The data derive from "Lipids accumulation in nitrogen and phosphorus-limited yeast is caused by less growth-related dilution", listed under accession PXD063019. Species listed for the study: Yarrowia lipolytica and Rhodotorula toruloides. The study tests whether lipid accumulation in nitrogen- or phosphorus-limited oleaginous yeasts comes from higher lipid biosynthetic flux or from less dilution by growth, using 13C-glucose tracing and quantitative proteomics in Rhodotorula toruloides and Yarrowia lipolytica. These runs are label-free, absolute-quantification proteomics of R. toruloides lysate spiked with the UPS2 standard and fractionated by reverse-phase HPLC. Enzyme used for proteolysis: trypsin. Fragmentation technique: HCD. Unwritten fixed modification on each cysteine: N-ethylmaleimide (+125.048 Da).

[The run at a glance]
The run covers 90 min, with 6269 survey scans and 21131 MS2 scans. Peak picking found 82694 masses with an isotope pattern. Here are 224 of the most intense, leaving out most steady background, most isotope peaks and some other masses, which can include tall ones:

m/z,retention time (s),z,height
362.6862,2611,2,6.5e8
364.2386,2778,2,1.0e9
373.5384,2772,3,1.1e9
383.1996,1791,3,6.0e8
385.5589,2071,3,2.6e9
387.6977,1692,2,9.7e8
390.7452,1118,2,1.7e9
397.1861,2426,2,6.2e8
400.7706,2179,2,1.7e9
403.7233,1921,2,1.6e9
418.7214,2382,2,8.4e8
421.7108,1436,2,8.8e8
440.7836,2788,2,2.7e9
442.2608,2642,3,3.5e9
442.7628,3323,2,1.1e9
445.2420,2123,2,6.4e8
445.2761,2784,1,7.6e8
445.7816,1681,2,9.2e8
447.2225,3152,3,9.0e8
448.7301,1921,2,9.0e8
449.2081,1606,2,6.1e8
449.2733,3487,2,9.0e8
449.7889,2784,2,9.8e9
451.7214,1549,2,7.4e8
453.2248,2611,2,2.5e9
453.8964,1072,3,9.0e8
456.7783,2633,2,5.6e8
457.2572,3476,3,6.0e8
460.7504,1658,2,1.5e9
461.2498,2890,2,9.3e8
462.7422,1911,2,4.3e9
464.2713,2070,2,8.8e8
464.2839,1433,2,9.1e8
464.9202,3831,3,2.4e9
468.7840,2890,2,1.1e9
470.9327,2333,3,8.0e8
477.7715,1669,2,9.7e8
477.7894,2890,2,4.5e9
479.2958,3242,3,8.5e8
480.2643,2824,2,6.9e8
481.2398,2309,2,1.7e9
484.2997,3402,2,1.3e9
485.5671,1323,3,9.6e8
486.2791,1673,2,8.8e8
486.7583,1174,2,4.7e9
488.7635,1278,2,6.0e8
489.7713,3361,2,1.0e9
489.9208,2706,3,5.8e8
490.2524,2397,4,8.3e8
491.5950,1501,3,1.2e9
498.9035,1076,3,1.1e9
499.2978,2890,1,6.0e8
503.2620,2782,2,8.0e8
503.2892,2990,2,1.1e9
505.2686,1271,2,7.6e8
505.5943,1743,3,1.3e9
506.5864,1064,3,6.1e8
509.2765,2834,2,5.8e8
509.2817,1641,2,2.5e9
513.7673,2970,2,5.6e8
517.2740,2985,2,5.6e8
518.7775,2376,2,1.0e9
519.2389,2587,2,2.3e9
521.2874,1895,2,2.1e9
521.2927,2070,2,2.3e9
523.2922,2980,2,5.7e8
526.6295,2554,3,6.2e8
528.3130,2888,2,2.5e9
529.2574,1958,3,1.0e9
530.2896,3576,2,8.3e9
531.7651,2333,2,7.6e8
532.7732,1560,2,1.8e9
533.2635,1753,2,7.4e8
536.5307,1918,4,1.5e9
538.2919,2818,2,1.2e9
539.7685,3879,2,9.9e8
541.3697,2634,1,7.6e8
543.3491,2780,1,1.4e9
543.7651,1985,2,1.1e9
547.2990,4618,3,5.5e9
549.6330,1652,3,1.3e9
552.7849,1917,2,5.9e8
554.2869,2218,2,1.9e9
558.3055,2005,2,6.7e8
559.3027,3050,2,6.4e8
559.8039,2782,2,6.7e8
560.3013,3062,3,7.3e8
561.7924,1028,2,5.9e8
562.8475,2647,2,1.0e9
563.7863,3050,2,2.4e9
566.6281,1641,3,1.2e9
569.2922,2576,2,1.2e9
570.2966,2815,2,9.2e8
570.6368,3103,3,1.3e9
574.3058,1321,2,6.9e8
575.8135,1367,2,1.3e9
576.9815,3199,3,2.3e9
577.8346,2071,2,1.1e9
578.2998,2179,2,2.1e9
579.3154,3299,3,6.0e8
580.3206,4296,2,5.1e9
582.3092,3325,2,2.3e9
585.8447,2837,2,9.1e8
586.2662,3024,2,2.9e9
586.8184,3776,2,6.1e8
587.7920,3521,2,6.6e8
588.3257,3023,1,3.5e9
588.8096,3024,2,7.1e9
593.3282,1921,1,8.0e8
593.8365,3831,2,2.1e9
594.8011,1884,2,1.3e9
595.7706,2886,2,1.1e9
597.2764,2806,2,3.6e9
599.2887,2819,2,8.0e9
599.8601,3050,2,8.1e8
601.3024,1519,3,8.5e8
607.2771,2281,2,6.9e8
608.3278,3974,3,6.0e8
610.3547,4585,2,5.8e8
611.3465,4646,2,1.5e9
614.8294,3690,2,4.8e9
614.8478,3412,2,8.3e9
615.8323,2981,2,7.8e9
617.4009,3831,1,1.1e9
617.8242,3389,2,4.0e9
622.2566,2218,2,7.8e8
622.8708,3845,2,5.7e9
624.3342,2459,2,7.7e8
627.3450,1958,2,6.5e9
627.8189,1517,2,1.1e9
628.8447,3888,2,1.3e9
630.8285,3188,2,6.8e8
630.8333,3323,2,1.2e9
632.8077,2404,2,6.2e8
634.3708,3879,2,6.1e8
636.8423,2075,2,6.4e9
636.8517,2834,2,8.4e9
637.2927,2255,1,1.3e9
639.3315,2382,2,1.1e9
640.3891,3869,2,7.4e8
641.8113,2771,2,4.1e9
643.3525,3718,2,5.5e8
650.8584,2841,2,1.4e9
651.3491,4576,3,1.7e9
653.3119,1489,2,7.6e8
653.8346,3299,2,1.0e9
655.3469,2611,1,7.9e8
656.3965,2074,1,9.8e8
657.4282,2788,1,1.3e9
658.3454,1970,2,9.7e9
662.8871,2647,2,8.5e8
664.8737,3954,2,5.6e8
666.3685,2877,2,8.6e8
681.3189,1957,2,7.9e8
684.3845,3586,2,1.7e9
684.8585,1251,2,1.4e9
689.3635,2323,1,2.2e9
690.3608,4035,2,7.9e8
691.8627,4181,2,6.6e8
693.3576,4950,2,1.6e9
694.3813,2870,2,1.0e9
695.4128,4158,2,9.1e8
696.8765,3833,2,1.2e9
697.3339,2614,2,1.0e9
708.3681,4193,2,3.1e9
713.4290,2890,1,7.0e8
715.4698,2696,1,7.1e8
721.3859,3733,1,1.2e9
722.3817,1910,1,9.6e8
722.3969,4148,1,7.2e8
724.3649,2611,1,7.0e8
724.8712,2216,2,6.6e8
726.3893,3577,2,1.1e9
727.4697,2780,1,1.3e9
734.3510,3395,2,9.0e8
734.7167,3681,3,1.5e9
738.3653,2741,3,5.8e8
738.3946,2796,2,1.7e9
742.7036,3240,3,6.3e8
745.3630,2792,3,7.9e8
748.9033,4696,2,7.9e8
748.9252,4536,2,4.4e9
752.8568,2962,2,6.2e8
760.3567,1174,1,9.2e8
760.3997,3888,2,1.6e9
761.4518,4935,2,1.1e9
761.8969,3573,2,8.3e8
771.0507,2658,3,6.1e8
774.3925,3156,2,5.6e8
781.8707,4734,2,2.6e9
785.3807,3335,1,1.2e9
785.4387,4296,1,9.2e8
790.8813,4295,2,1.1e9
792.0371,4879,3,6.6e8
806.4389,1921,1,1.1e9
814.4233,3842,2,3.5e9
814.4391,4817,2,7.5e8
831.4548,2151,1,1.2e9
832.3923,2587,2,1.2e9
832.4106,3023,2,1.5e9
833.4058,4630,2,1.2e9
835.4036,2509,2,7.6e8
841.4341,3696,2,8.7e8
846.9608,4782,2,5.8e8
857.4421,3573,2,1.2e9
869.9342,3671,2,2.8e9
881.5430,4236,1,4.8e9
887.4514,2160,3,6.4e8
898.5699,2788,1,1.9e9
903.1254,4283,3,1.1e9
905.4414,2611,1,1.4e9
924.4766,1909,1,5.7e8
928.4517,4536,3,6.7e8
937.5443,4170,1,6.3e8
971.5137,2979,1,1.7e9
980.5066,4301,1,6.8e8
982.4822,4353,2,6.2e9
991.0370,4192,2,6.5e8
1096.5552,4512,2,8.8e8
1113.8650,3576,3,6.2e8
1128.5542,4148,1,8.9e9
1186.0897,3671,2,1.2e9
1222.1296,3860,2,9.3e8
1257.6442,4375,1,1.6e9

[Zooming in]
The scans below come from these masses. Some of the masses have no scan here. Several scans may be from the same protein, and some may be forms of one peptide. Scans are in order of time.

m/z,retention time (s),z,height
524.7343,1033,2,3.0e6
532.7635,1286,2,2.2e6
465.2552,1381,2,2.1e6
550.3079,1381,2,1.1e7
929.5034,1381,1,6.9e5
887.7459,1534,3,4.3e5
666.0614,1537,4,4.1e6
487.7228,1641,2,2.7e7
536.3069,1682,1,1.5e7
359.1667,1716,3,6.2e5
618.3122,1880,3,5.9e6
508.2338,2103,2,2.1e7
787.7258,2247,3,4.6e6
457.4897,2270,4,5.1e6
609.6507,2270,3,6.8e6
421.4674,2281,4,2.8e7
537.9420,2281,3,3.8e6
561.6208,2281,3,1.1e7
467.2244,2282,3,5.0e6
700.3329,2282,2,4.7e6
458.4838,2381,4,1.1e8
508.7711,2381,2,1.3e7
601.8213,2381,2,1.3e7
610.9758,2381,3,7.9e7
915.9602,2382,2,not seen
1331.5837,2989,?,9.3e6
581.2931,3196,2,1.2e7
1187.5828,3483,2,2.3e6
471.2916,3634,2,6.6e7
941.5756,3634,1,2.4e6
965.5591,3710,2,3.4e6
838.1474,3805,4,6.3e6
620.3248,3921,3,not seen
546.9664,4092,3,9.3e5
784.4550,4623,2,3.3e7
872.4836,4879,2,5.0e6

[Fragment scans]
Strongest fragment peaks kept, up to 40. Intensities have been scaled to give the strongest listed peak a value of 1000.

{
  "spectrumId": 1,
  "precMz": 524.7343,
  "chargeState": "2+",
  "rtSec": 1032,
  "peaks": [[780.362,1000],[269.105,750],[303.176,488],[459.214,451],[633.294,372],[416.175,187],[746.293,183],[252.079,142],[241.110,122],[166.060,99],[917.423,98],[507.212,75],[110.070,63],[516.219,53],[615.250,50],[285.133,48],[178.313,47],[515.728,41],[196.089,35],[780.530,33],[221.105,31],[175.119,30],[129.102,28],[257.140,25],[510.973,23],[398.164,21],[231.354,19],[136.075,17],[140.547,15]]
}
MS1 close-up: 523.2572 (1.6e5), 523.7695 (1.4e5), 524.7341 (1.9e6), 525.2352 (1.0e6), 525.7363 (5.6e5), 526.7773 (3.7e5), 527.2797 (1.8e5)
Labelled peaks:
- y1+, 175.119
- y2+, 303.176
- y5+, 633.294
- y6+, 780.362
- y7+, 917.423
- y7++, 459.214
- b2+, 269.105
- b3+, 416.175
- b6+, 746.293
- b3-H2O+, 398.164
- a2+, 241.110
- p-H2O++, 515.728
- p-NH3++, 516.219
- int(HF-CO), 257.140
- int(HF), 285.133
- imm(H), 110.070
Potential peptides:
- MHFSQDQR | very strong, 99%

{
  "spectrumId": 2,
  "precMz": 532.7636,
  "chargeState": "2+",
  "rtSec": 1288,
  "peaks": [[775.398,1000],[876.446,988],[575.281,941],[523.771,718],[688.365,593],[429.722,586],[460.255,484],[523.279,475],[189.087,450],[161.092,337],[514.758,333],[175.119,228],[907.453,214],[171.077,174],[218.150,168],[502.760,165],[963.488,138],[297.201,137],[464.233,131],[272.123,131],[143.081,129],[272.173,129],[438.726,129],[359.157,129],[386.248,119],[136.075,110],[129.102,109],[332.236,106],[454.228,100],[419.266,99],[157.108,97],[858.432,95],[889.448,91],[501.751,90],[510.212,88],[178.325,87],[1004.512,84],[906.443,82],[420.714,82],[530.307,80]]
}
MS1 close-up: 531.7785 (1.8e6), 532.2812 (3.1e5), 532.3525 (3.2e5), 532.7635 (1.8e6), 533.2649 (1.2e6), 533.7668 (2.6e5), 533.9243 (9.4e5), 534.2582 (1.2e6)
Labelled peaks:
- y1+, 175.119
- y2+, 272.173
- y4+, 460.255
- y5+, 575.281
- y6+, 688.365
- y7+, 775.398
- y8+, 876.446
- y8++, 438.726
- y9+, 963.488
- b2+, 189.087
- y1-H2O+, 157.108
- y8-H2O+, 858.432
- y8-H2O++, 429.722
- b2-H2O+, 171.077
- b3-H2O+, 272.123
- b4-H2O+, 359.157
- a2+, 161.092
Potential peptides:
- TSTSLDSTPR | very strong, 99%

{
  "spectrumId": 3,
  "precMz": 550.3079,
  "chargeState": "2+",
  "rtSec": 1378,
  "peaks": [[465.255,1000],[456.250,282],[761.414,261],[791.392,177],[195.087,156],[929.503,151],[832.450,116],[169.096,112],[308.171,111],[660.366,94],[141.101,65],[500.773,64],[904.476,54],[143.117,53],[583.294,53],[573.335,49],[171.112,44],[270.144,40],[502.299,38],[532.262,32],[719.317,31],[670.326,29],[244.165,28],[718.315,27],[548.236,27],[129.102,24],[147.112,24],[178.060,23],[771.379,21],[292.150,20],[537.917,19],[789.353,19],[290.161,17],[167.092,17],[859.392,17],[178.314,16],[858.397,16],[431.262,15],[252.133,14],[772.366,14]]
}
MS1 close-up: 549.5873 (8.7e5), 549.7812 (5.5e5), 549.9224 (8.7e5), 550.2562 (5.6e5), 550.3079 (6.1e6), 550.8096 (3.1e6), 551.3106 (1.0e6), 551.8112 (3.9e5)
Labelled peaks:
- y1+, 147.112
- y5+, 431.262
- y6+, 502.299
- y7+, 573.335
- y8+, 660.366
- y9+, 761.414
- y10+, 832.450
- y11+, 929.503
- y11++, 465.255
- y12++, 500.773
- b2+, 171.112
- y1-H2O+, 129.102
- y11-H2O++, 456.250
- a2+, 143.117
- int(AP-CO), 141.101
- int(AP), 169.096
- int(PAT-H2O), 252.133
- int(PAT), 270.144
Potential peptides:
- VAPATSAAAAAAK | very strong, 99%

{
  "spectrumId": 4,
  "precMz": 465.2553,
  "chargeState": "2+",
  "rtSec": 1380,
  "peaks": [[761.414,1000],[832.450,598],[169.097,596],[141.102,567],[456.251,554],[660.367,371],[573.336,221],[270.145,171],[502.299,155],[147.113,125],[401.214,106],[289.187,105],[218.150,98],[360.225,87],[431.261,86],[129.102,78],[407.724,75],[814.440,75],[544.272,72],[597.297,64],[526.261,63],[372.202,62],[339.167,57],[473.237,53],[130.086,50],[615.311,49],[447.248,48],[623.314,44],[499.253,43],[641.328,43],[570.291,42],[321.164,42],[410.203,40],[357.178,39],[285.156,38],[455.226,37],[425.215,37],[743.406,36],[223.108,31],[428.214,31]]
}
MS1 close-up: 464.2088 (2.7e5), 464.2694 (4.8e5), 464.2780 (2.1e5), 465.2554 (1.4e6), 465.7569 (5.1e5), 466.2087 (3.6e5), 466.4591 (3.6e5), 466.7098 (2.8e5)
Compared with scan 3, this peptide measures about 170.11 Da lighter. The two peak together, so the shorter may have broken off the longer in the ion source. The peaks in common include scan 3's y1+, y5+, y6+, y7+, y8+, y9+ and y10+.
Labelled peaks:
- y1+, 147.113
- y2+, 218.150
- y3+, 289.187
- y4+, 360.225
- y5+, 431.261
- y6+, 502.299
- y7+, 573.336
- y8+, 660.367
- y9+, 761.414
- y10+, 832.450
- b2+, 169.097
- b3+, 270.145
- b4+, 357.178
- b5+, 428.214
- b6+, 499.253
- b7+, 570.291
- b8+, 641.328
- y1-H2O+, 129.102
- y1-NH3+, 130.086
- y9-H2O+, 743.406
- y9-H2O++, 372.202
- y10-H2O+, 814.440
- y10-H2O++, 407.724
- b4-H2O+, 339.167
- b5-H2O+, 410.203
- b8-H2O+, 623.314
- a2+, 141.102
- p-H2O++, 456.251
- int(AAAA), 285.156
Potential peptides:
- PATSAAAAAAK | very strong, 99%

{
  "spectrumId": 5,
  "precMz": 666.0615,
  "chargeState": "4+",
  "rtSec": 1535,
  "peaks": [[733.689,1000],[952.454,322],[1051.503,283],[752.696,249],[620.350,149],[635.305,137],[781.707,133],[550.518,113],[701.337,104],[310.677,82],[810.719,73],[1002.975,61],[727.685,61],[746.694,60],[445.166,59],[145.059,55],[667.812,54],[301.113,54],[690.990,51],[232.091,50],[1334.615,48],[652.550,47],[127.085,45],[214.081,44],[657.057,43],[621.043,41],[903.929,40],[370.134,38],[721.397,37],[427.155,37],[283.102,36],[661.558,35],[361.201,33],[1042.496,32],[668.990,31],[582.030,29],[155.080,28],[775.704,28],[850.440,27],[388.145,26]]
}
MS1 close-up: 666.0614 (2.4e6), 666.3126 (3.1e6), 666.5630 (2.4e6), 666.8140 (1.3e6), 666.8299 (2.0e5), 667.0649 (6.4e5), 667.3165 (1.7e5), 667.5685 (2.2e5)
Labelled peaks:
- y5+, 620.350
- y5++, 310.677
- y6+, 721.397
- y6++, 361.201
- y7+, 850.440
- y11+, 1334.615
- y11++, 667.812
- y15++, 903.929
- y16++, 952.454
- y16+++, 635.305
- y17++, 1002.975
- y17+++, 668.990
- y18++, 1051.503
- y18+++, 701.337
- y19+++, 733.689
- y20+++, 752.696
- y21+++, 781.707
- y22+++, 810.719
- b2+, 145.059
- b3+, 232.091
- y18-H2O++, 1042.496
- b3-H2O+, 214.081
- b4-H2O+, 301.113
- b5-H2O+, 388.145
- b6-H2O+, 445.166
- p-H2O++++, 661.558
- int(GP-CO), 127.085
- int(GP), 155.080
Potential peptides:
- SGSSSGPPTPSQEKPEEEETPGYRK | very strong, 99%

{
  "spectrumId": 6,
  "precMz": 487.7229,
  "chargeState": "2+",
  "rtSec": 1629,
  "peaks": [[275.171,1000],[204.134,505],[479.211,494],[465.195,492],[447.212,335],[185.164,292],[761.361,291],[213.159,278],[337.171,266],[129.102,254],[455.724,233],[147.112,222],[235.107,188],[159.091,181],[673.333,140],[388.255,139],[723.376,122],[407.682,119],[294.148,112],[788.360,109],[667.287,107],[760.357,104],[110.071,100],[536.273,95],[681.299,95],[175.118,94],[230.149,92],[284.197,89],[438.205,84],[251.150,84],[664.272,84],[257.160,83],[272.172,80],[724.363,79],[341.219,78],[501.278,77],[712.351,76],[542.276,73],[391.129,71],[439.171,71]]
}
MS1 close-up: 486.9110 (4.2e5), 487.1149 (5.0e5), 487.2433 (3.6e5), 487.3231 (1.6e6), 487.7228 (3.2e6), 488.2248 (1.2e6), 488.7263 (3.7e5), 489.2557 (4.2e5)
Labelled peaks:
- y1+, 147.112
- y2+, 294.148
- y4+, 536.273
- y5+, 673.333
- y5++, 337.171
- y6+, 788.360
- b3+, 439.171
- b5+, 681.299
- y1-H2O+, 129.102
- y2-CH4SO+, 230.149
- y6-CH4SO+, 724.363
- p-CH4SO++, 455.724
- p-NH3++, 479.211
- imm(H), 110.071
- imm(W), 159.091
Potential peptides:
- WDHLEM[Oxidation]K | very strong, 99%

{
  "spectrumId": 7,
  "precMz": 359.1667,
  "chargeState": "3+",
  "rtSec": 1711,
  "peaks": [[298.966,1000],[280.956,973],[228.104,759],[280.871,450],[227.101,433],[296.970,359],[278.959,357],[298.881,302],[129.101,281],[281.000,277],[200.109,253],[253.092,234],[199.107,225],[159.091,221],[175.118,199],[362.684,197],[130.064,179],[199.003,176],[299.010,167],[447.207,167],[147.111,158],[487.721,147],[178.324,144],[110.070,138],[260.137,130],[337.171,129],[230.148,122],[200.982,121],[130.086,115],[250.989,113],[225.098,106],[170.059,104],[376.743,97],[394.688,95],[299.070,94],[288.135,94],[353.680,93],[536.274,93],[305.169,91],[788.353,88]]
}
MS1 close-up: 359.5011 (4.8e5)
Compared with scan 6, the neutral mass is about 101.05 Da heavier. Recurring here: scan 6's y1+, y4+, y5++ and y6+.
Labelled peaks:
- y1+, 147.111
- y4+, 536.274
- y5++, 337.171
- y6+, 788.353
- y6++, 394.688
- y7++, 487.721
- b2+, 288.135
- y1-H2O+, 129.101
- y1-NH3+, 130.086
- y2-CH4SO+, 230.148
- y5-CH4SO++, 305.169
- y6-CH4SO++, 362.684
- a2+, 260.137
- imm(H), 110.070
- imm(W), 159.091
Potential peptides:
- TWDHLEM[Oxidation]K | strong, 90%

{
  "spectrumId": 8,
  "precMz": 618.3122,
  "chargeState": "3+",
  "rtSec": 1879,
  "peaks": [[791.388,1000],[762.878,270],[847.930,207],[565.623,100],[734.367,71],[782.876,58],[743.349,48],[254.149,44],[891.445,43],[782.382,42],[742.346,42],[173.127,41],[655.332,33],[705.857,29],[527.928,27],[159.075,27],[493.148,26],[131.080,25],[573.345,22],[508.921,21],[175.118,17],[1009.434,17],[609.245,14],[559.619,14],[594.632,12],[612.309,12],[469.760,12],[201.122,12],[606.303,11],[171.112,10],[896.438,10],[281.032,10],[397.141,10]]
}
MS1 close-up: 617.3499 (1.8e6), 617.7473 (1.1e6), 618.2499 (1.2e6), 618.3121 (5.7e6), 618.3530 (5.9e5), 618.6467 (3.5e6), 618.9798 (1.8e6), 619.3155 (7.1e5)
Labelled peaks:
- y1+, 175.118
- y4+, 573.345
- y7++, 469.760
- y10++, 655.332
- y11++, 705.857
- y12++, 734.367
- y13++, 762.878
- y14++, 791.388
- y14+++, 527.928
- y15++, 847.930
- y15+++, 565.623
- y16++, 891.445
- y16+++, 594.632
- b2+, 159.075
- y14-H2O++, 782.382
- y14-NH3++, 782.876
- b3-H2O+, 254.149
- a2+, 131.080
- p-H2O+++, 612.309
- int(LG), 171.112
- int(SL-CO), 173.127
- int(SL), 201.122
Potential peptides:
- ASLGGGTNQELHDEIRR | very strong, 99%

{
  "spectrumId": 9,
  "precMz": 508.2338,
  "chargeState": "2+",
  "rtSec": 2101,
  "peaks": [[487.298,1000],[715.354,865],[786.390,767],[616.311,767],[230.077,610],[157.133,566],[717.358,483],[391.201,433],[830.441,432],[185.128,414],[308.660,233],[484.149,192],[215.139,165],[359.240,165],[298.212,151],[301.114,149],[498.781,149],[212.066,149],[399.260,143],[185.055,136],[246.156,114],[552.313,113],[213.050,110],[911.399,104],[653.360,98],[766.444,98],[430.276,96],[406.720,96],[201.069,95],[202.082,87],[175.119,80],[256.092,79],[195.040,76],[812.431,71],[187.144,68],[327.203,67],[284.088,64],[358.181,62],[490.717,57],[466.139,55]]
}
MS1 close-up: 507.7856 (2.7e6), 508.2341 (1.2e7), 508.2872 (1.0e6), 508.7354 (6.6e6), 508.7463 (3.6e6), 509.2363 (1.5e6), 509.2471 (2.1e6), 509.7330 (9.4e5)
Labelled peaks:
- y1+, 175.119
- y2+, 246.156
- y3+, 359.240
- y4+, 430.276
- y5+, 487.298
- y6+, 715.354
- y6++, 358.181
- y7+, 786.390
- b2+, 230.077
- b3+, 301.114
- b2-H2O+, 212.066
- b2-NH3+, 213.050
- b3-NH3+, 284.088
- a2+, 202.082
- int(AI-CO), 157.133
- int(AI), 185.128
Potential peptides:
- DNACGAIAR | very strong, 99%

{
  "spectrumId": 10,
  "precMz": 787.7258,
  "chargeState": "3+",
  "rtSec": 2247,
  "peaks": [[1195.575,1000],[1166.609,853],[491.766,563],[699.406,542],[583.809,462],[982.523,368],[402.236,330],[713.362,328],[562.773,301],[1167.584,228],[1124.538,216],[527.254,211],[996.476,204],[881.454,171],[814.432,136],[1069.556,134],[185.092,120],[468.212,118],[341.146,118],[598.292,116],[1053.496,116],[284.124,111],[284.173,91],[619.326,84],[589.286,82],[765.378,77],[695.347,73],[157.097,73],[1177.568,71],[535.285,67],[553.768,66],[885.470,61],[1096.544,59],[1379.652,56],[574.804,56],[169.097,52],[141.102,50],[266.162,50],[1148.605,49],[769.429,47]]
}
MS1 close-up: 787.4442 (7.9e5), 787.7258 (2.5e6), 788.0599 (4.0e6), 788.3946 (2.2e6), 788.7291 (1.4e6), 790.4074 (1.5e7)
Labelled peaks:
- y4+, 402.236
- y7+, 699.406
- y8+, 814.432
- y9+, 885.470
- y10+, 982.523
- y10++, 491.766
- y11+, 1069.556
- y11++, 535.285
- y12+, 1166.609
- y12++, 583.809
- y13++, 619.326
- b7+, 713.362
- b9+, 881.454
- b10+, 996.476
- b11+, 1053.496
- b11++, 527.254
- b12+, 1124.538
- b12++, 562.773
- b13+, 1195.575
- b13++, 598.292
- b15+, 1379.652
- y12-H2O+, 1148.605
- y12-H2O++, 574.804
- b7-H2O+, 695.347
- b12-H2O++, 553.768
- b13-H2O+, 1177.568
- b13-H2O++, 589.286
- b17-H2O++, 765.378
- a12+, 1096.544
- a13+, 1167.584
- int(PA-CO), 141.102
- int(PS-CO), 157.097
- int(PA), 169.097
- int(PS), 185.092
- int(PAN[Deamidated]), 284.124
- int(PAN[Deamidated]G), 341.146
- int(PSPAD), 468.212
Potential peptides:
- RPSPSSTPAN[Deamidated]GAAPSPADPSLPASK | very strong, 99%

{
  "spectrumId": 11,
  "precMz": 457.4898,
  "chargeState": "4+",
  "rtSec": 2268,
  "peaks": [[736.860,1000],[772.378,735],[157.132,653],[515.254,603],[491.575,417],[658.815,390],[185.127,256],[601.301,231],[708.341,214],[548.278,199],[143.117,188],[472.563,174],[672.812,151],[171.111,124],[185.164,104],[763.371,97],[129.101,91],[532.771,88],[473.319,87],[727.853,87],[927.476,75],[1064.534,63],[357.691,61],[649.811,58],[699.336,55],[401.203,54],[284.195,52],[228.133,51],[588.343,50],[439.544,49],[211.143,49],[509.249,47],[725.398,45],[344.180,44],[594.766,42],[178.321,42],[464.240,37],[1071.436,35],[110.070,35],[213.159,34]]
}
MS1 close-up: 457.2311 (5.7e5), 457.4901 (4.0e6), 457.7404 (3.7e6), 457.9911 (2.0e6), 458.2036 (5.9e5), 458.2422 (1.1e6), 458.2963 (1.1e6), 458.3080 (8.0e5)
Labelled peaks:
- y4+, 473.319
- y5+, 588.343
- y6+, 725.398
- y7+, 927.476
- y7++, 464.240
- y8+, 1064.534
- y8++, 532.771
- y9++, 601.301
- y9+++, 401.203
- y10++, 658.815
- y10+++, 439.544
- y11++, 708.341
- y11+++, 472.563
- y12++, 736.860
- y12+++, 491.575
- y13++, 772.378
- y13+++, 515.254
- y14+++, 548.278
- b2+, 185.127
- b3+, 284.195
- y1-H2O+, 129.101
- y10-H2O++, 649.811
- y11-H2O++, 699.336
- y12-H2O++, 727.853
- y13-H2O++, 763.371
- a2+, 157.132
- int(VA-CO), 143.117
- int(VA), 171.111
- int(LV-CO), 185.164
- int(LV), 213.159
- int(VAG), 228.133
- imm(H), 110.070
Potential peptides:
- ALVAGVDHHW[Oxidation]HDGIRK | moderate, 75%
- ALVAGVDHHWH[Oxidation]DGIRK | very weak, 10%

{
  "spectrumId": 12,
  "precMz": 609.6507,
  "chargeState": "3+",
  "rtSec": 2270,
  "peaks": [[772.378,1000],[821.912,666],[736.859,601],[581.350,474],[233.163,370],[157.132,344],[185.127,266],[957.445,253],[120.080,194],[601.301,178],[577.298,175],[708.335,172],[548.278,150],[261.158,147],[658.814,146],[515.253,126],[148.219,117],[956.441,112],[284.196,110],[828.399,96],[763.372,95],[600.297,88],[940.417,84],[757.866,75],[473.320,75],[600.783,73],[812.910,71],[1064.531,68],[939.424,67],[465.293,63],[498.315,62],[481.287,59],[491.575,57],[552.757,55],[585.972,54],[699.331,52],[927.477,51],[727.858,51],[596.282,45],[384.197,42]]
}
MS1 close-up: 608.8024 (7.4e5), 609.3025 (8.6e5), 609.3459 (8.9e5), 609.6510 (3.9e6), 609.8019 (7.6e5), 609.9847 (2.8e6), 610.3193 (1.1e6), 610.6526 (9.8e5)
Labelled peaks:
- y4+, 473.320
- y7+, 927.477
- y8+, 1064.531
- y9++, 601.301
- y10++, 658.814
- y12++, 736.859
- y13++, 772.378
- y13+++, 515.253
- y14++, 821.912
- y14+++, 548.278
- y15+++, 585.972
- b2+, 185.127
- b3+, 284.196
- y12-H2O++, 727.858
- y13-H2O++, 763.372
- y14-H2O++, 812.910
- a2+, 157.132
Potential peptides:
- ALVAGVDHHW[Oxidation]HDGIRK | weak, 40%
- ALVAGVDHHWH[Oxidation]DGIRK | very weak, 30%

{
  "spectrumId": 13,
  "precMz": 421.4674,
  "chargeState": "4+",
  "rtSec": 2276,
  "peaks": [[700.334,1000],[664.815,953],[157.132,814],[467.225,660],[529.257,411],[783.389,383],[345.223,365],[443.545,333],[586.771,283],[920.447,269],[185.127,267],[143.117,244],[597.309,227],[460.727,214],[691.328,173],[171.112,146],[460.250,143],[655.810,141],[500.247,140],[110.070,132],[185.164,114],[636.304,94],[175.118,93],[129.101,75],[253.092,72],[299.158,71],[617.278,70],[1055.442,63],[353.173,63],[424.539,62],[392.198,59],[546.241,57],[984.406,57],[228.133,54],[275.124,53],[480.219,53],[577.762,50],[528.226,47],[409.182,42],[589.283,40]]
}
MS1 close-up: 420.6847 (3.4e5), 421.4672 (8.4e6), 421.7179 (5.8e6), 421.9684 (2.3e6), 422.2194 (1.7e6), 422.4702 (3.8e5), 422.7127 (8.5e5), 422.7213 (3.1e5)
Labelled peaks:
- y1+, 175.118
- y3+, 345.223
- y4+, 460.250
- y5+, 597.309
- y5++, 299.158
- y6+, 783.389
- y6++, 392.198
- y7+, 920.447
- y7++, 460.727
- y8++, 529.257
- y8+++, 353.173
- y9++, 586.771
- y10++, 636.304
- y10+++, 424.539
- y11++, 664.815
- y11+++, 443.545
- y12++, 700.334
- y12+++, 467.225
- y13+++, 500.247
- b2+, 185.127
- y9-H2O++, 577.762
- y11-H2O++, 655.810
- y12-H2O++, 691.328
- a2+, 157.132
- int(VA-CO), 143.117
- int(VA), 171.112
- int(VAG), 228.133
- int(DH), 253.092
- int(HH), 275.124
- int(GVDH), 409.182
- imm(H), 110.070
Potential peptides:
- ALVAGVDHHWHDGIR | very strong, 99%

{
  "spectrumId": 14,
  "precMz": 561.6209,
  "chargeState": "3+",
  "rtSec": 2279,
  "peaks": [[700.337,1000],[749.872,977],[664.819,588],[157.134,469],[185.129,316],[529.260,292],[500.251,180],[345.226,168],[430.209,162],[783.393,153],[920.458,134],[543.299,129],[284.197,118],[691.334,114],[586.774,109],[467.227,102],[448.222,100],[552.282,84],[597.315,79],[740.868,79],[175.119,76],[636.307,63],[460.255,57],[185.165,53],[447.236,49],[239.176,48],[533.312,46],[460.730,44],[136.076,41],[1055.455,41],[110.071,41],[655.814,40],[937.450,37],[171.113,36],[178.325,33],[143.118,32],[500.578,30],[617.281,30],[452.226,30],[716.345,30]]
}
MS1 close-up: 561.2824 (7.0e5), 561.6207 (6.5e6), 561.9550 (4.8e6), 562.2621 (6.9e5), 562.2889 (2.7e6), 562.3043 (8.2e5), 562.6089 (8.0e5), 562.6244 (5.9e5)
The same neutral mass as scan 13, in a different charge state and at about the same time. Shared peaks include that scan's y7++, y8++, y9++, y10++, y11++, y12++, y12+++ and y13+++.
Labelled peaks:
- y1+, 175.119
- y3+, 345.226
- y4+, 460.255
- y5+, 597.315
- y6+, 783.393
- y7+, 920.458
- y7++, 460.730
- y8++, 529.260
- y9++, 586.774
- y10++, 636.307
- y11++, 664.819
- y12++, 700.337
- y12+++, 467.227
- y13++, 749.872
- y13+++, 500.251
- b2+, 185.129
- b3+, 284.197
- y11-H2O++, 655.814
- y12-H2O++, 691.334
- y13-H2O++, 740.868
- a2+, 157.134
- int(VA-CO), 143.118
- int(VA), 171.113
- imm(H), 110.071
Potential peptides:
- ALVAGVDHHWHDGIR | very strong, 99%

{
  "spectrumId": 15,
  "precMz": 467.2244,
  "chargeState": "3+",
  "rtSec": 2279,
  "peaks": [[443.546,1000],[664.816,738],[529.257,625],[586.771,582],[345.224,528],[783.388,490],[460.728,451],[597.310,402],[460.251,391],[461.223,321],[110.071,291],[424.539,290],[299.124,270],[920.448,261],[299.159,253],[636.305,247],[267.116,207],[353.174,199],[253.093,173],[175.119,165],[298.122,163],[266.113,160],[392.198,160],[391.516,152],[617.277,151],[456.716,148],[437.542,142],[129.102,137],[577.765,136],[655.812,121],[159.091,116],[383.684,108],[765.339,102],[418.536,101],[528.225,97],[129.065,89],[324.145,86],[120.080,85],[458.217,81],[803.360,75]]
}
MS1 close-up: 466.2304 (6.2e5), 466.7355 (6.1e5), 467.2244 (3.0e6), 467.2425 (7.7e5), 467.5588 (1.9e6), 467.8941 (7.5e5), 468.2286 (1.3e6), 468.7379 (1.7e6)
Compared with scan 13, this peptide measures about 283.19 Da lighter. The two peak together, so the shorter may have broken off the longer in the ion source. Recurring here: scan 13's y7+, y7++, y8++, y9++, y10++, y10+++, y11++ and y11+++.
Labelled peaks:
- y1+, 175.119
- y3+, 345.224
- y4+, 460.251
- y5+, 597.310
- y5++, 299.159
- y6+, 783.388
- y6++, 392.198
- y7+, 920.448
- y7++, 460.728
- y8++, 529.257
- y9++, 586.771
- y9+++, 391.516
- y10++, 636.305
- y10+++, 424.539
- y11++, 664.816
- y11+++, 443.546
- b2+, 129.065
- b6+, 617.277
- b7+, 803.360
- b9++, 528.225
- y6-NH3++, 383.684
- y9-H2O++, 577.765
- y11-H2O++, 655.812
- p-H2O+++, 461.223
- int(DH), 253.093
- int(HW), 324.145
- imm(H), 110.071
- imm(W), 159.091
Potential peptides:
- AGVDHHWHDGIR | very strong, 99%

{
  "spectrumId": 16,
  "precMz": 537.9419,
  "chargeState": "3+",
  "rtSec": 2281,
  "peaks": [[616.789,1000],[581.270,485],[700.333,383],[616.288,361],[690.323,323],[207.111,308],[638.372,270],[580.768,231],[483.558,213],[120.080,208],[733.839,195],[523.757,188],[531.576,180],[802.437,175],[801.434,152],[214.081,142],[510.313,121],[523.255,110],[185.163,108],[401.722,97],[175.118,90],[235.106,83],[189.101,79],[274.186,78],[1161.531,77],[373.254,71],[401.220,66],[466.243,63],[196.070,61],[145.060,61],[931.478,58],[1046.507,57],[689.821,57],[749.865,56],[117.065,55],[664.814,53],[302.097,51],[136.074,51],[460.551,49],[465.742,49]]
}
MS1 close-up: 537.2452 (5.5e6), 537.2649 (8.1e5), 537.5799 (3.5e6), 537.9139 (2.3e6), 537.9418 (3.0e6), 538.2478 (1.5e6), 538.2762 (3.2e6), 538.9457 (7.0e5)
Relative to scan 13, the neutral mass is about 71.04 Da lighter. The two peak together, so the shorter may have broken off the longer in the ion source. The peaks in common include scan 13's y1+, y11++ and y12++.
Labelled peaks:
- y1+, 175.118
- y11++, 664.814
- y12++, 700.333
- y13++, 749.865
- a2+, 185.163
Potential peptides:
- LVAGVDHHWHDGIR | moderate, 75%

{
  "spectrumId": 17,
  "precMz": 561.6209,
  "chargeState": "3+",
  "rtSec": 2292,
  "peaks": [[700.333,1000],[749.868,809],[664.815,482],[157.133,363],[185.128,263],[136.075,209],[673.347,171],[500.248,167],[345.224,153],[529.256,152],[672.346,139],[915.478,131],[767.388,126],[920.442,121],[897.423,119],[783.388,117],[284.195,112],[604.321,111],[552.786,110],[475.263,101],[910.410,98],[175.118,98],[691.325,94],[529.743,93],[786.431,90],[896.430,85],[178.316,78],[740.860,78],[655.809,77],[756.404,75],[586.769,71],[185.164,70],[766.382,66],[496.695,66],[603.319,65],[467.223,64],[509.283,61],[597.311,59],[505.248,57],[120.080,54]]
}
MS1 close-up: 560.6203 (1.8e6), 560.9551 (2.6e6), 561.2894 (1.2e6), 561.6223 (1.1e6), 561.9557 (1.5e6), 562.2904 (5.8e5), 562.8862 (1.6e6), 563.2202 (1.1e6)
The same precursor as scan 14 and at about the same time. Recurring here: scan 14's y7+, y8++, y9++, y11++, y12++, y12+++, y13++ and y13+++.
Labelled peaks:
- y1+, 175.118
- y3+, 345.224
- y5+, 597.311
- y6+, 783.388
- y7+, 920.442
- y8++, 529.256
- y9++, 586.769
- y11++, 664.815
- y12++, 700.333
- y12+++, 467.223
- y13++, 749.868
- y13+++, 500.248
- b2+, 185.128
- b3+, 284.195
- y11-H2O++, 655.809
- y12-H2O++, 691.325
- y13-H2O++, 740.860
- a2+, 157.133
Potential peptides:
- ALVAGVDHHWHDGIR | very strong, 99%

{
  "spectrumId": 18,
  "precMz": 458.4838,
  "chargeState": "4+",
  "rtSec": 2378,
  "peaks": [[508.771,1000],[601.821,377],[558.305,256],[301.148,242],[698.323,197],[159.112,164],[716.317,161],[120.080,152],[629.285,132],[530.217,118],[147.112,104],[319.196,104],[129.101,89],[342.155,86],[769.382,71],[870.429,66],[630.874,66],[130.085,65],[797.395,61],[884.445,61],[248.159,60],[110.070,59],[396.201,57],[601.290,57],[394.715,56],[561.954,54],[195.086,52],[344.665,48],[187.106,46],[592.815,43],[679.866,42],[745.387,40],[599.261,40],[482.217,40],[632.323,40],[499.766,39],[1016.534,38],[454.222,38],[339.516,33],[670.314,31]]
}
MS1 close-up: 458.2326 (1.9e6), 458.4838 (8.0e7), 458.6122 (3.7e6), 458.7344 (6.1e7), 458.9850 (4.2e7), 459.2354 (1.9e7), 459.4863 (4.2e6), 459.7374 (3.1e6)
Labelled peaks:
- y1+, 147.112
- y2+, 248.159
- y3+, 319.196
- y6+, 632.323
- y7++, 394.715
- y9+, 1016.534
- y9++, 508.771
- y9+++, 339.516
- y10++, 558.305
- y11++, 601.821
- y13++, 679.866
- y14++, 745.387
- y16+++, 561.954
- b3+, 342.155
- b5+, 530.217
- b6+, 629.285
- b7+, 716.317
- y1-H2O+, 129.101
- y1-NH3+, 130.085
- y9-H2O++, 499.766
- y11-H2O++, 592.815
- a6+, 601.290
- p-NH3++++, 454.222
- int(VS-CO), 159.112
- int(VS), 187.106
- int(GH), 195.086
- imm(H), 110.070
- imm(F), 120.080
Potential peptides:
- FGHMGVSVVERPTDATK | very strong, 99%

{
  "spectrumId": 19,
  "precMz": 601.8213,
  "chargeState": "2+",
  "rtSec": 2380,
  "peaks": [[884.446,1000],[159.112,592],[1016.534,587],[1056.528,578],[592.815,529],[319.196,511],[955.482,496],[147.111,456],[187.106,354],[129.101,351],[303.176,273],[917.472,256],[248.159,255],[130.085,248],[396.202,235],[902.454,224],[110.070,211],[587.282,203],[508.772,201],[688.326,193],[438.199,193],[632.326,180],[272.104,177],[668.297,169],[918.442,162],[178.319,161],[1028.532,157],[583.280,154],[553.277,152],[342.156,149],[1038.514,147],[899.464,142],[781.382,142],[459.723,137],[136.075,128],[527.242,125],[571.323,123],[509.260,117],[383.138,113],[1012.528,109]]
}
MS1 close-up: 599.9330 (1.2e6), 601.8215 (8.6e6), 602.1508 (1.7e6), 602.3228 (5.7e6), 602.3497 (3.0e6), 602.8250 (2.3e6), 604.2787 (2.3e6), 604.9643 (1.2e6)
Relative to scan 18, the neutral mass is about 628.28 Da lighter. The two peak together, so the shorter may have broken off the longer in the ion source. The peaks in common include scan 18's y1+, y2+, y3+, y6+, y9+ and y9++.
Labelled peaks:
- y1+, 147.111
- y2+, 248.159
- y3+, 319.196
- y6+, 632.326
- y8+, 917.472
- y9+, 1016.534
- y9++, 508.772
- b2+, 187.106
- b5+, 571.323
- b8+, 884.446
- b9+, 955.482
- b10+, 1056.528
- y1-H2O+, 129.101
- y1-NH3+, 130.085
- y8-H2O+, 899.464
- b10-H2O+, 1038.514
- a2+, 159.112
- a10+, 1028.532
- p-H2O++, 592.815
Potential peptides:
- SVVERPTDATK | very strong, 99%

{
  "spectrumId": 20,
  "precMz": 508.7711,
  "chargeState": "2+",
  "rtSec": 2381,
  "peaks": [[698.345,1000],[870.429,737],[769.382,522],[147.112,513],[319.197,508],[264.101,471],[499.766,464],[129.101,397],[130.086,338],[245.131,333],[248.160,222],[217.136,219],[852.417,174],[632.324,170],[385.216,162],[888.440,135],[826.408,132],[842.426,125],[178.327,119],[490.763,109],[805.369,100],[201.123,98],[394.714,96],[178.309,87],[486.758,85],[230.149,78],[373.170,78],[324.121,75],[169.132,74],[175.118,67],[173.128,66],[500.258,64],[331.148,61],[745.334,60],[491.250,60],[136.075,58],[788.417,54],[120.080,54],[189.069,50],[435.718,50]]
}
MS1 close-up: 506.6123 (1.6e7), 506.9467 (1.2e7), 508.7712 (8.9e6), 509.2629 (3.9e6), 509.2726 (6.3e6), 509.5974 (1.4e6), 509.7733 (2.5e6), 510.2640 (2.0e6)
Relative to scan 19, this peptide measures about 186.10 Da lighter. The two peak together, so the shorter may have broken off the longer in the ion source. The peaks in common include scan 19's y1+, y2+, y3+ and y6+. Moved by the same mass: scan 19's b5+ to 385.216 (b3+ here), b8+ to 698.345 (b6+ here), b9+ to 769.382 (b7+ here), b10+ to 870.429 (b8+ here).
Labelled peaks:
- y1+, 147.112
- y2+, 248.160
- y3+, 319.197
- y6+, 632.324
- y7+, 788.417
- y7++, 394.714
- b3+, 385.216
- b6+, 698.345
- b7+, 769.382
- b8+, 870.429
- b8++, 435.718
- y1-H2O+, 129.101
- y1-NH3+, 130.086
- y2-H2O+, 230.149
- b8-H2O+, 852.417
- a2+, 201.123
- p-H2O++, 499.766
- p-NH3++, 500.258
Potential peptides:
- VERPTDATK | very strong, 99%

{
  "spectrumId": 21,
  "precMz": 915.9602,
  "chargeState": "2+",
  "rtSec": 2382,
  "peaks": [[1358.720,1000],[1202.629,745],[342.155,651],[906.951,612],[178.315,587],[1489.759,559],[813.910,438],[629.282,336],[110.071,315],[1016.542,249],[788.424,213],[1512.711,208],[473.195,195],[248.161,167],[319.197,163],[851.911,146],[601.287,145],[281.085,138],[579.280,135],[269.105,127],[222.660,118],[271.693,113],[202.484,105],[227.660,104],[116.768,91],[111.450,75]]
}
Same neutral mass as scan 18, in a different charge state and at about the same time. The peaks in common include scan 18's b3+, b6+, y2+, y3+ and y9+.
Labelled peaks:
- y2+, 248.161
- y3+, 319.197
- y7+, 788.424
- y9+, 1016.542
- y11+, 1202.629
- y13+, 1358.720
- y14+, 1489.759
- y15++, 813.910
- b3+, 342.155
- b4+, 473.195
- b6+, 629.282
- b14+, 1512.711
- a6+, 601.287
- p-H2O++, 906.951
- int(HM), 269.105
- imm(H), 110.071
Potential peptides:
- FGHMGVSVVERPTDATK | very strong, 99%

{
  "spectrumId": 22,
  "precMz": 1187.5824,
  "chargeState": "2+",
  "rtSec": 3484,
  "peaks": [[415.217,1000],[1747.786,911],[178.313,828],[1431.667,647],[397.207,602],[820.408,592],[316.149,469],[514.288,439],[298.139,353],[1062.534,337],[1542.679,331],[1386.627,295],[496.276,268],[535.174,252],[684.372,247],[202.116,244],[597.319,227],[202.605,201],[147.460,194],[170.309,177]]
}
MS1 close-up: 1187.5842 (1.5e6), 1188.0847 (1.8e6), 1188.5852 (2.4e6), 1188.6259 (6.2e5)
Labelled peaks: none
Potential peptides: unknown

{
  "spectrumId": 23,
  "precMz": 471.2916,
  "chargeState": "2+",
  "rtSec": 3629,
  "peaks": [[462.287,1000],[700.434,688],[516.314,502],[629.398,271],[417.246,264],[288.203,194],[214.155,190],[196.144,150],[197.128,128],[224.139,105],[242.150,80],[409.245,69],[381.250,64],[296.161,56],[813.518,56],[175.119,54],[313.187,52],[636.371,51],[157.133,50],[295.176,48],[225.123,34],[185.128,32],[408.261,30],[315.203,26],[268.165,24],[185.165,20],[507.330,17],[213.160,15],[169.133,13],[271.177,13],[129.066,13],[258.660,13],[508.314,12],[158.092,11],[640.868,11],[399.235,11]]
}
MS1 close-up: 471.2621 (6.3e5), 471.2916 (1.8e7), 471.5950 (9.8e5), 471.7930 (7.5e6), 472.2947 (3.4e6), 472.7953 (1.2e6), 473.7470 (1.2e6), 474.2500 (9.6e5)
Labelled peaks:
- y1+, 175.119
- y2+, 288.203
- y3+, 417.246
- y4+, 516.314
- y4++, 258.660
- y5+, 629.398
- y5++, 315.203
- y6+, 700.434
- y7+, 813.518
- b2+, 242.150
- b3+, 313.187
- y1-NH3+, 158.092
- y2-NH3+, 271.177
- y3-H2O+, 399.235
- b2-H2O+, 224.139
- b2-NH3+, 225.123
- b3-H2O+, 295.176
- b3-NH3+, 296.161
- b4-H2O+, 408.261
- b4-NH3+, 409.245
- b5-H2O+, 507.330
- b5-NH3+, 508.314
- b6-H2O+, 636.371
- a2+, 214.155
- p-H2O++, 462.287
- int(LA-CO), 157.133
- int(LA), 185.128
- int(LV-CO), 185.165
- int(LV), 213.160
Potential peptides:
- QLALVELR | very strong, 99%

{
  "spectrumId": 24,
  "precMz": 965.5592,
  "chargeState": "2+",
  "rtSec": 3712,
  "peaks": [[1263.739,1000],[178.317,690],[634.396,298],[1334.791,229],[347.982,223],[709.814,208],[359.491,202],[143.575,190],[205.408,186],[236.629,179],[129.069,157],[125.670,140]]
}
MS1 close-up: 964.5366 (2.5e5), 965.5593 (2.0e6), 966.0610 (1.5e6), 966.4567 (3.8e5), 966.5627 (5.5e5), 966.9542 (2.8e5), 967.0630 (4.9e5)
Labelled peaks:
- y6+, 634.396
- y13+, 1263.739
- y14+, 1334.791
Potential peptides:
- VPAASAVAPPPPAVAPPPVPK | weak, 60%

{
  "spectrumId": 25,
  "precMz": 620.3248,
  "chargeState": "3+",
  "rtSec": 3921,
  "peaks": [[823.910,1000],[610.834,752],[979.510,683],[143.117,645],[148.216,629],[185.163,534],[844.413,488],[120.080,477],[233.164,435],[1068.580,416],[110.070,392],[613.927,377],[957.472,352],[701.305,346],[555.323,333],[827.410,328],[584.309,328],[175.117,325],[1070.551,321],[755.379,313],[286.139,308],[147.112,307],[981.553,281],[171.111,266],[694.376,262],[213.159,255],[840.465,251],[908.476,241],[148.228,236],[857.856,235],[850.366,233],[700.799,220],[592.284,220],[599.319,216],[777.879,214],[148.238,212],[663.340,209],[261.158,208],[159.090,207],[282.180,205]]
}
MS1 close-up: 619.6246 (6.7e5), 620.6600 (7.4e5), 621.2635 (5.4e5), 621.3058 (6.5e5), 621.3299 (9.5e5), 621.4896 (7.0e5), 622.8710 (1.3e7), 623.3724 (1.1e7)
Labelled peaks:
- y1+, 175.117
- y7+, 755.379
- y9+, 981.553
- y13++, 663.340
- y16++, 823.910
- b2+, 213.159
- b3-H2O+, 282.180
- a2+, 185.163
- imm(H), 110.070
- imm(F), 120.080
Potential peptides:
- LVSSFDASAILTTHPSGR | moderate, 75%

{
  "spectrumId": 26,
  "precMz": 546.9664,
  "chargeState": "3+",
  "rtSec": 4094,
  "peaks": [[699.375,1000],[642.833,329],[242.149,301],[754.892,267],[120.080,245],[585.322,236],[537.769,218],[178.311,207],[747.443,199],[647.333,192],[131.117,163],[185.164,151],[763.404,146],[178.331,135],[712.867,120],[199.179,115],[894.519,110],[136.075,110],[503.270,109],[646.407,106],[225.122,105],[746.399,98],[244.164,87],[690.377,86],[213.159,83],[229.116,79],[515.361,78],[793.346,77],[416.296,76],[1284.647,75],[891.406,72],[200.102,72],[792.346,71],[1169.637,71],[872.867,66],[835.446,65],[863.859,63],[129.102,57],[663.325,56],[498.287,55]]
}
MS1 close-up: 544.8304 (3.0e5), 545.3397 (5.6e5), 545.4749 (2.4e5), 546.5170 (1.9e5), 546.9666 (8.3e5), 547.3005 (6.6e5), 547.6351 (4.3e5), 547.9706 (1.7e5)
Labelled peaks:
- y3+, 416.296
- y4+, 515.361
- y5+, 646.407
- y6+, 747.443
- y7+, 894.519
- y8++, 498.287
- y10+, 1169.637
- y10++, 585.322
- y11+, 1284.647
- y11++, 642.833
- y12++, 699.375
- y13++, 763.404
- b2+, 242.149
- y1-H2O+, 129.102
- y12-H2O++, 690.377
- y13-NH3++, 754.892
- b2-NH3+, 225.122
- int(VI-CO), 185.164
- int(VI), 213.159
- int(ID), 229.116
- imm(F), 120.080
Potential peptides:
- LQIDSSTFTMVIRK | very strong, 99%

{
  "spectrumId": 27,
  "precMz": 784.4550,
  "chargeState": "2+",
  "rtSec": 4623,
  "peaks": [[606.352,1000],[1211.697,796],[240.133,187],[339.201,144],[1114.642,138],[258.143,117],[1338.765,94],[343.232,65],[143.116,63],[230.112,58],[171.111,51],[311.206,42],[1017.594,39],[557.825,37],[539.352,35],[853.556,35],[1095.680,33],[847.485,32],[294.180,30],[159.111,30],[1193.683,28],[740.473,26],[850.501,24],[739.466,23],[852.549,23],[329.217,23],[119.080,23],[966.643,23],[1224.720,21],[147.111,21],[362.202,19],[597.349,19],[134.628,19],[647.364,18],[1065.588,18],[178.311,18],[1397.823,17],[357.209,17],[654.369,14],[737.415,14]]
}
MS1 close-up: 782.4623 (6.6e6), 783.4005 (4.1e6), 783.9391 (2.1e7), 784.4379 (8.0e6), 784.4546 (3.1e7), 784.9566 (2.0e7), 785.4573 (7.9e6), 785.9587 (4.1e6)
Labelled peaks:
- y1+, 147.111
- y3+, 362.202
- y6+, 647.364
- y8+, 847.485
- y10+, 1017.594
- y11+, 1114.642
- y11++, 557.825
- y12+, 1211.697
- y12++, 606.352
- b2+, 171.111
- b3+, 258.143
- b4+, 357.209
- y12-H2O+, 1193.683
- y12-H2O++, 597.349
- b3-H2O+, 240.133
- b4-H2O+, 339.201
- a2+, 143.116
- a4+, 329.217
- int(VPP), 294.180
Potential peptides:
- GISVPPGLSITALSQK | very strong, 99%
Likely also present: TQNEELLSLPVPVK (2+, m/z 783.94): b2+ 230.112, y3+ 343.232, y5+ 539.352, y7+ 739.466, y8+ 852.549

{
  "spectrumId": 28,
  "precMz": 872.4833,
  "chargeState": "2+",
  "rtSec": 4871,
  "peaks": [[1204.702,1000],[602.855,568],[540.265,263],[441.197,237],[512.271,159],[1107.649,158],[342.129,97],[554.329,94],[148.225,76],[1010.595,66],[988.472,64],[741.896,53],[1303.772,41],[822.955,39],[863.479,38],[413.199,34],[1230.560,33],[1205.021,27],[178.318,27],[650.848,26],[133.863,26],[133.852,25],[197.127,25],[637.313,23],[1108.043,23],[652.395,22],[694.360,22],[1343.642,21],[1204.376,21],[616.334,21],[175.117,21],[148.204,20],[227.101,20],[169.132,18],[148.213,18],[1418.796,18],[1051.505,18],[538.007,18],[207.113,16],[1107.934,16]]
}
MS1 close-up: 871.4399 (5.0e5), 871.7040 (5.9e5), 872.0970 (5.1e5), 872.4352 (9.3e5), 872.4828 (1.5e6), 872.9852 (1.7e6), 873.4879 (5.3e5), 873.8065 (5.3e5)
Labelled peaks:
- y1+, 175.117
- y6+, 616.334
- y10+, 1010.595
- y11+, 1107.649
- y11++, 554.329
- y12+, 1204.702
- y12++, 602.855
- y13+, 1303.772
- y13++, 652.395
- y14+, 1418.796
- y16++, 822.955
- b2+, 197.127
- b4+, 441.197
- b5+, 540.265
- b6+, 637.313
- a2+, 169.132
- a4+, 413.199
- a5+, 512.271
- p-H2O++, 863.479
- int(PE), 227.101
- int(PED), 342.129
Potential peptides:
- VPEDVPPPALIGALAER | very strong, 99%

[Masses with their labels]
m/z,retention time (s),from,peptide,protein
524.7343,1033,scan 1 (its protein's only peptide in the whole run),MHFSQDQR,High mobility group box domain-containing protein (A0A2S9ZZ79) (rests on one peptide)
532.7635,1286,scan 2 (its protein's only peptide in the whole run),TSTSLDSTPR,BY PROTMAP: gi|472584387|gb|EMS21981.1| transcription regulator [Rhodosporidium toruloides NP11] gi|647395276|emb|CDR36569.1| RHTO0S02e03906g1_1 [Rhodosporidium toruloides] (A0A0K3CJG5) (rests on one peptide)
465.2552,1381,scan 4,PATSAAAAAAK,alanine--glyoxylate transaminase (A0A0K3C4I8)
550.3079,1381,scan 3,VAPATSAAAAAAK,alanine--glyoxylate transaminase (A0A0K3C4I8)
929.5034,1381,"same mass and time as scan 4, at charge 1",PATSAAAAAAK,alanine--glyoxylate transaminase (A0A0K3C4I8)
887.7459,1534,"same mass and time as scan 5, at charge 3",SGSSSGPPTPSQEKPEEEETPGYRK,Uncharacterized protein (A0A0K3CB10)
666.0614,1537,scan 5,SGSSSGPPTPSQEKPEEEETPGYRK,Uncharacterized protein (A0A0K3CB10)
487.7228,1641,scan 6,WDHLEM[Oxidation]K,40S ribosomal protein s20 (A0A061B3U3)
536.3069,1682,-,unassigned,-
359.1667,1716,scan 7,TWDHLEM[Oxidation]K,40S ribosomal protein s20 (A0A061B3U3)
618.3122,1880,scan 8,ASLGGGTNQELHDEIRR,a variant or close relative of Uncharacterized protein (A0A0K3CB10)
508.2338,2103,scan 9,DNACGAIAR,RHTO0S04e09758g1_1 (A0A061AQ89)
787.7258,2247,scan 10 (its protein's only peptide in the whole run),RPSPSSTPAN[Deamidated]GAAPSPADPSLPASK,Uncharacterized protein (A0A0K3CRA7) (rests on one peptide)
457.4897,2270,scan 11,ALVAGVDHHW[Oxidation]HDGIRK (site uncertain),RHTO0S04e09758g1_1 (A0A061AQ89)
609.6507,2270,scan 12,ALVAGVDHHW[Oxidation]HDGIRK (only a guess),"RHTO0S04e09758g1_1 (A0A061AQ89), if the peptide is right"
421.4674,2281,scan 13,ALVAGVDHHWHDGIR,RHTO0S04e09758g1_1 (A0A061AQ89)
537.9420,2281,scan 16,LVAGVDHHWHDGIR (uncertain),"RHTO0S04e09758g1_1 (A0A061AQ89), if the peptide is right"
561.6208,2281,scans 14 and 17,ALVAGVDHHWHDGIR,RHTO0S04e09758g1_1 (A0A061AQ89)
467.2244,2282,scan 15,AGVDHHWHDGIR,RHTO0S04e09758g1_1 (A0A061AQ89)
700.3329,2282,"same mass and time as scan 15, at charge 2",AGVDHHWHDGIR,RHTO0S04e09758g1_1 (A0A061AQ89)
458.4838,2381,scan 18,FGHMGVSVVERPTDATK,alanine--glyoxylate transaminase (A0A0K3C4I8)
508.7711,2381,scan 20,VERPTDATK,alanine--glyoxylate transaminase (A0A0K3C4I8)
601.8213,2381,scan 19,SVVERPTDATK,alanine--glyoxylate transaminase (A0A0K3C4I8)
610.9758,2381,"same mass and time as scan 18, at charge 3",FGHMGVSVVERPTDATK,alanine--glyoxylate transaminase (A0A0K3C4I8)
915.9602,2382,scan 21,FGHMGVSVVERPTDATK,alanine--glyoxylate transaminase (A0A0K3C4I8)
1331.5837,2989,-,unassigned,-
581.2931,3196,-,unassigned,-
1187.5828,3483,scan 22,unassigned,-
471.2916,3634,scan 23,QLALVELR,RHTO0S04e09758g1_1 (A0A061AQ89)
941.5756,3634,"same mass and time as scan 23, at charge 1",QLALVELR,RHTO0S04e09758g1_1 (A0A061AQ89)
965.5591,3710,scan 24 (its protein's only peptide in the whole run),VPAASAVAPPPPAVAPPPVPK (uncertain),"Uncharacterized protein (A0A0K3CF39), if the peptide is right (rests on one peptide)"
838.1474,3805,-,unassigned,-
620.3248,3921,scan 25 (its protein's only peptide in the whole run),LVSSFDASAILTTHPSGR (uncertain),"Proteophosphoglycan 5 (A0A2T0AJ26), if the peptide is right (rests on one peptide)"
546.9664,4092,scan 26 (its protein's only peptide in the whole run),LQIDSSTFTMVIRK,BY PROTMAP: gi|472586237|gb|EMS23765.1| glycosyltransferase family 90 protein [Rhodosporidium toruloides NP11] gi|647397677|emb|CDR40913.1| RHTO0S05e08724g1_1 [Rhodosporidium toruloides] (A0A0K3CSM7) (rests on one peptide)
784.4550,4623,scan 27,GISVPPGLSITALSQK,alanine--glyoxylate transaminase (A0A0K3C4I8)
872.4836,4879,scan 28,VPEDVPPPALIGALAER,alanine--glyoxylate transaminase (A0A0K3C4I8)

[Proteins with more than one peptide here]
- Scans 3, 4, 18, 19, 20, 21, 27 and 28: 7 peptides of alanine--glyoxylate transaminase (FGENESH: predicted gene_1.400, A0A0K3C4I8). These scans cover residues 204-219, 323-339, 358-374 and 386-398 of its 401 residues.
- Scans 5 and 8: 2 peptides of Uncharacterized protein (FGENESH: predicted gene_5.345, A0A0K3CB10) or of its close relatives.
- Scans 6 and 7: 2 peptides of 40S ribosomal protein s20 (FGENESH: predicted gene_11.321, A0A061B3U3). These scans cover residues 81-88 of its 123 residues.
- Scans 9, 11, 13, 14, 15, 17 and 23: 5 peptides of RHTO0S04e09758g1_1 (RHTO0S_04e09758g, A0A061AQ89). These scans cover residues 60-67, 701-716 and 971-979 of its 1096 residues. Scans 12 and 16 may belong here too.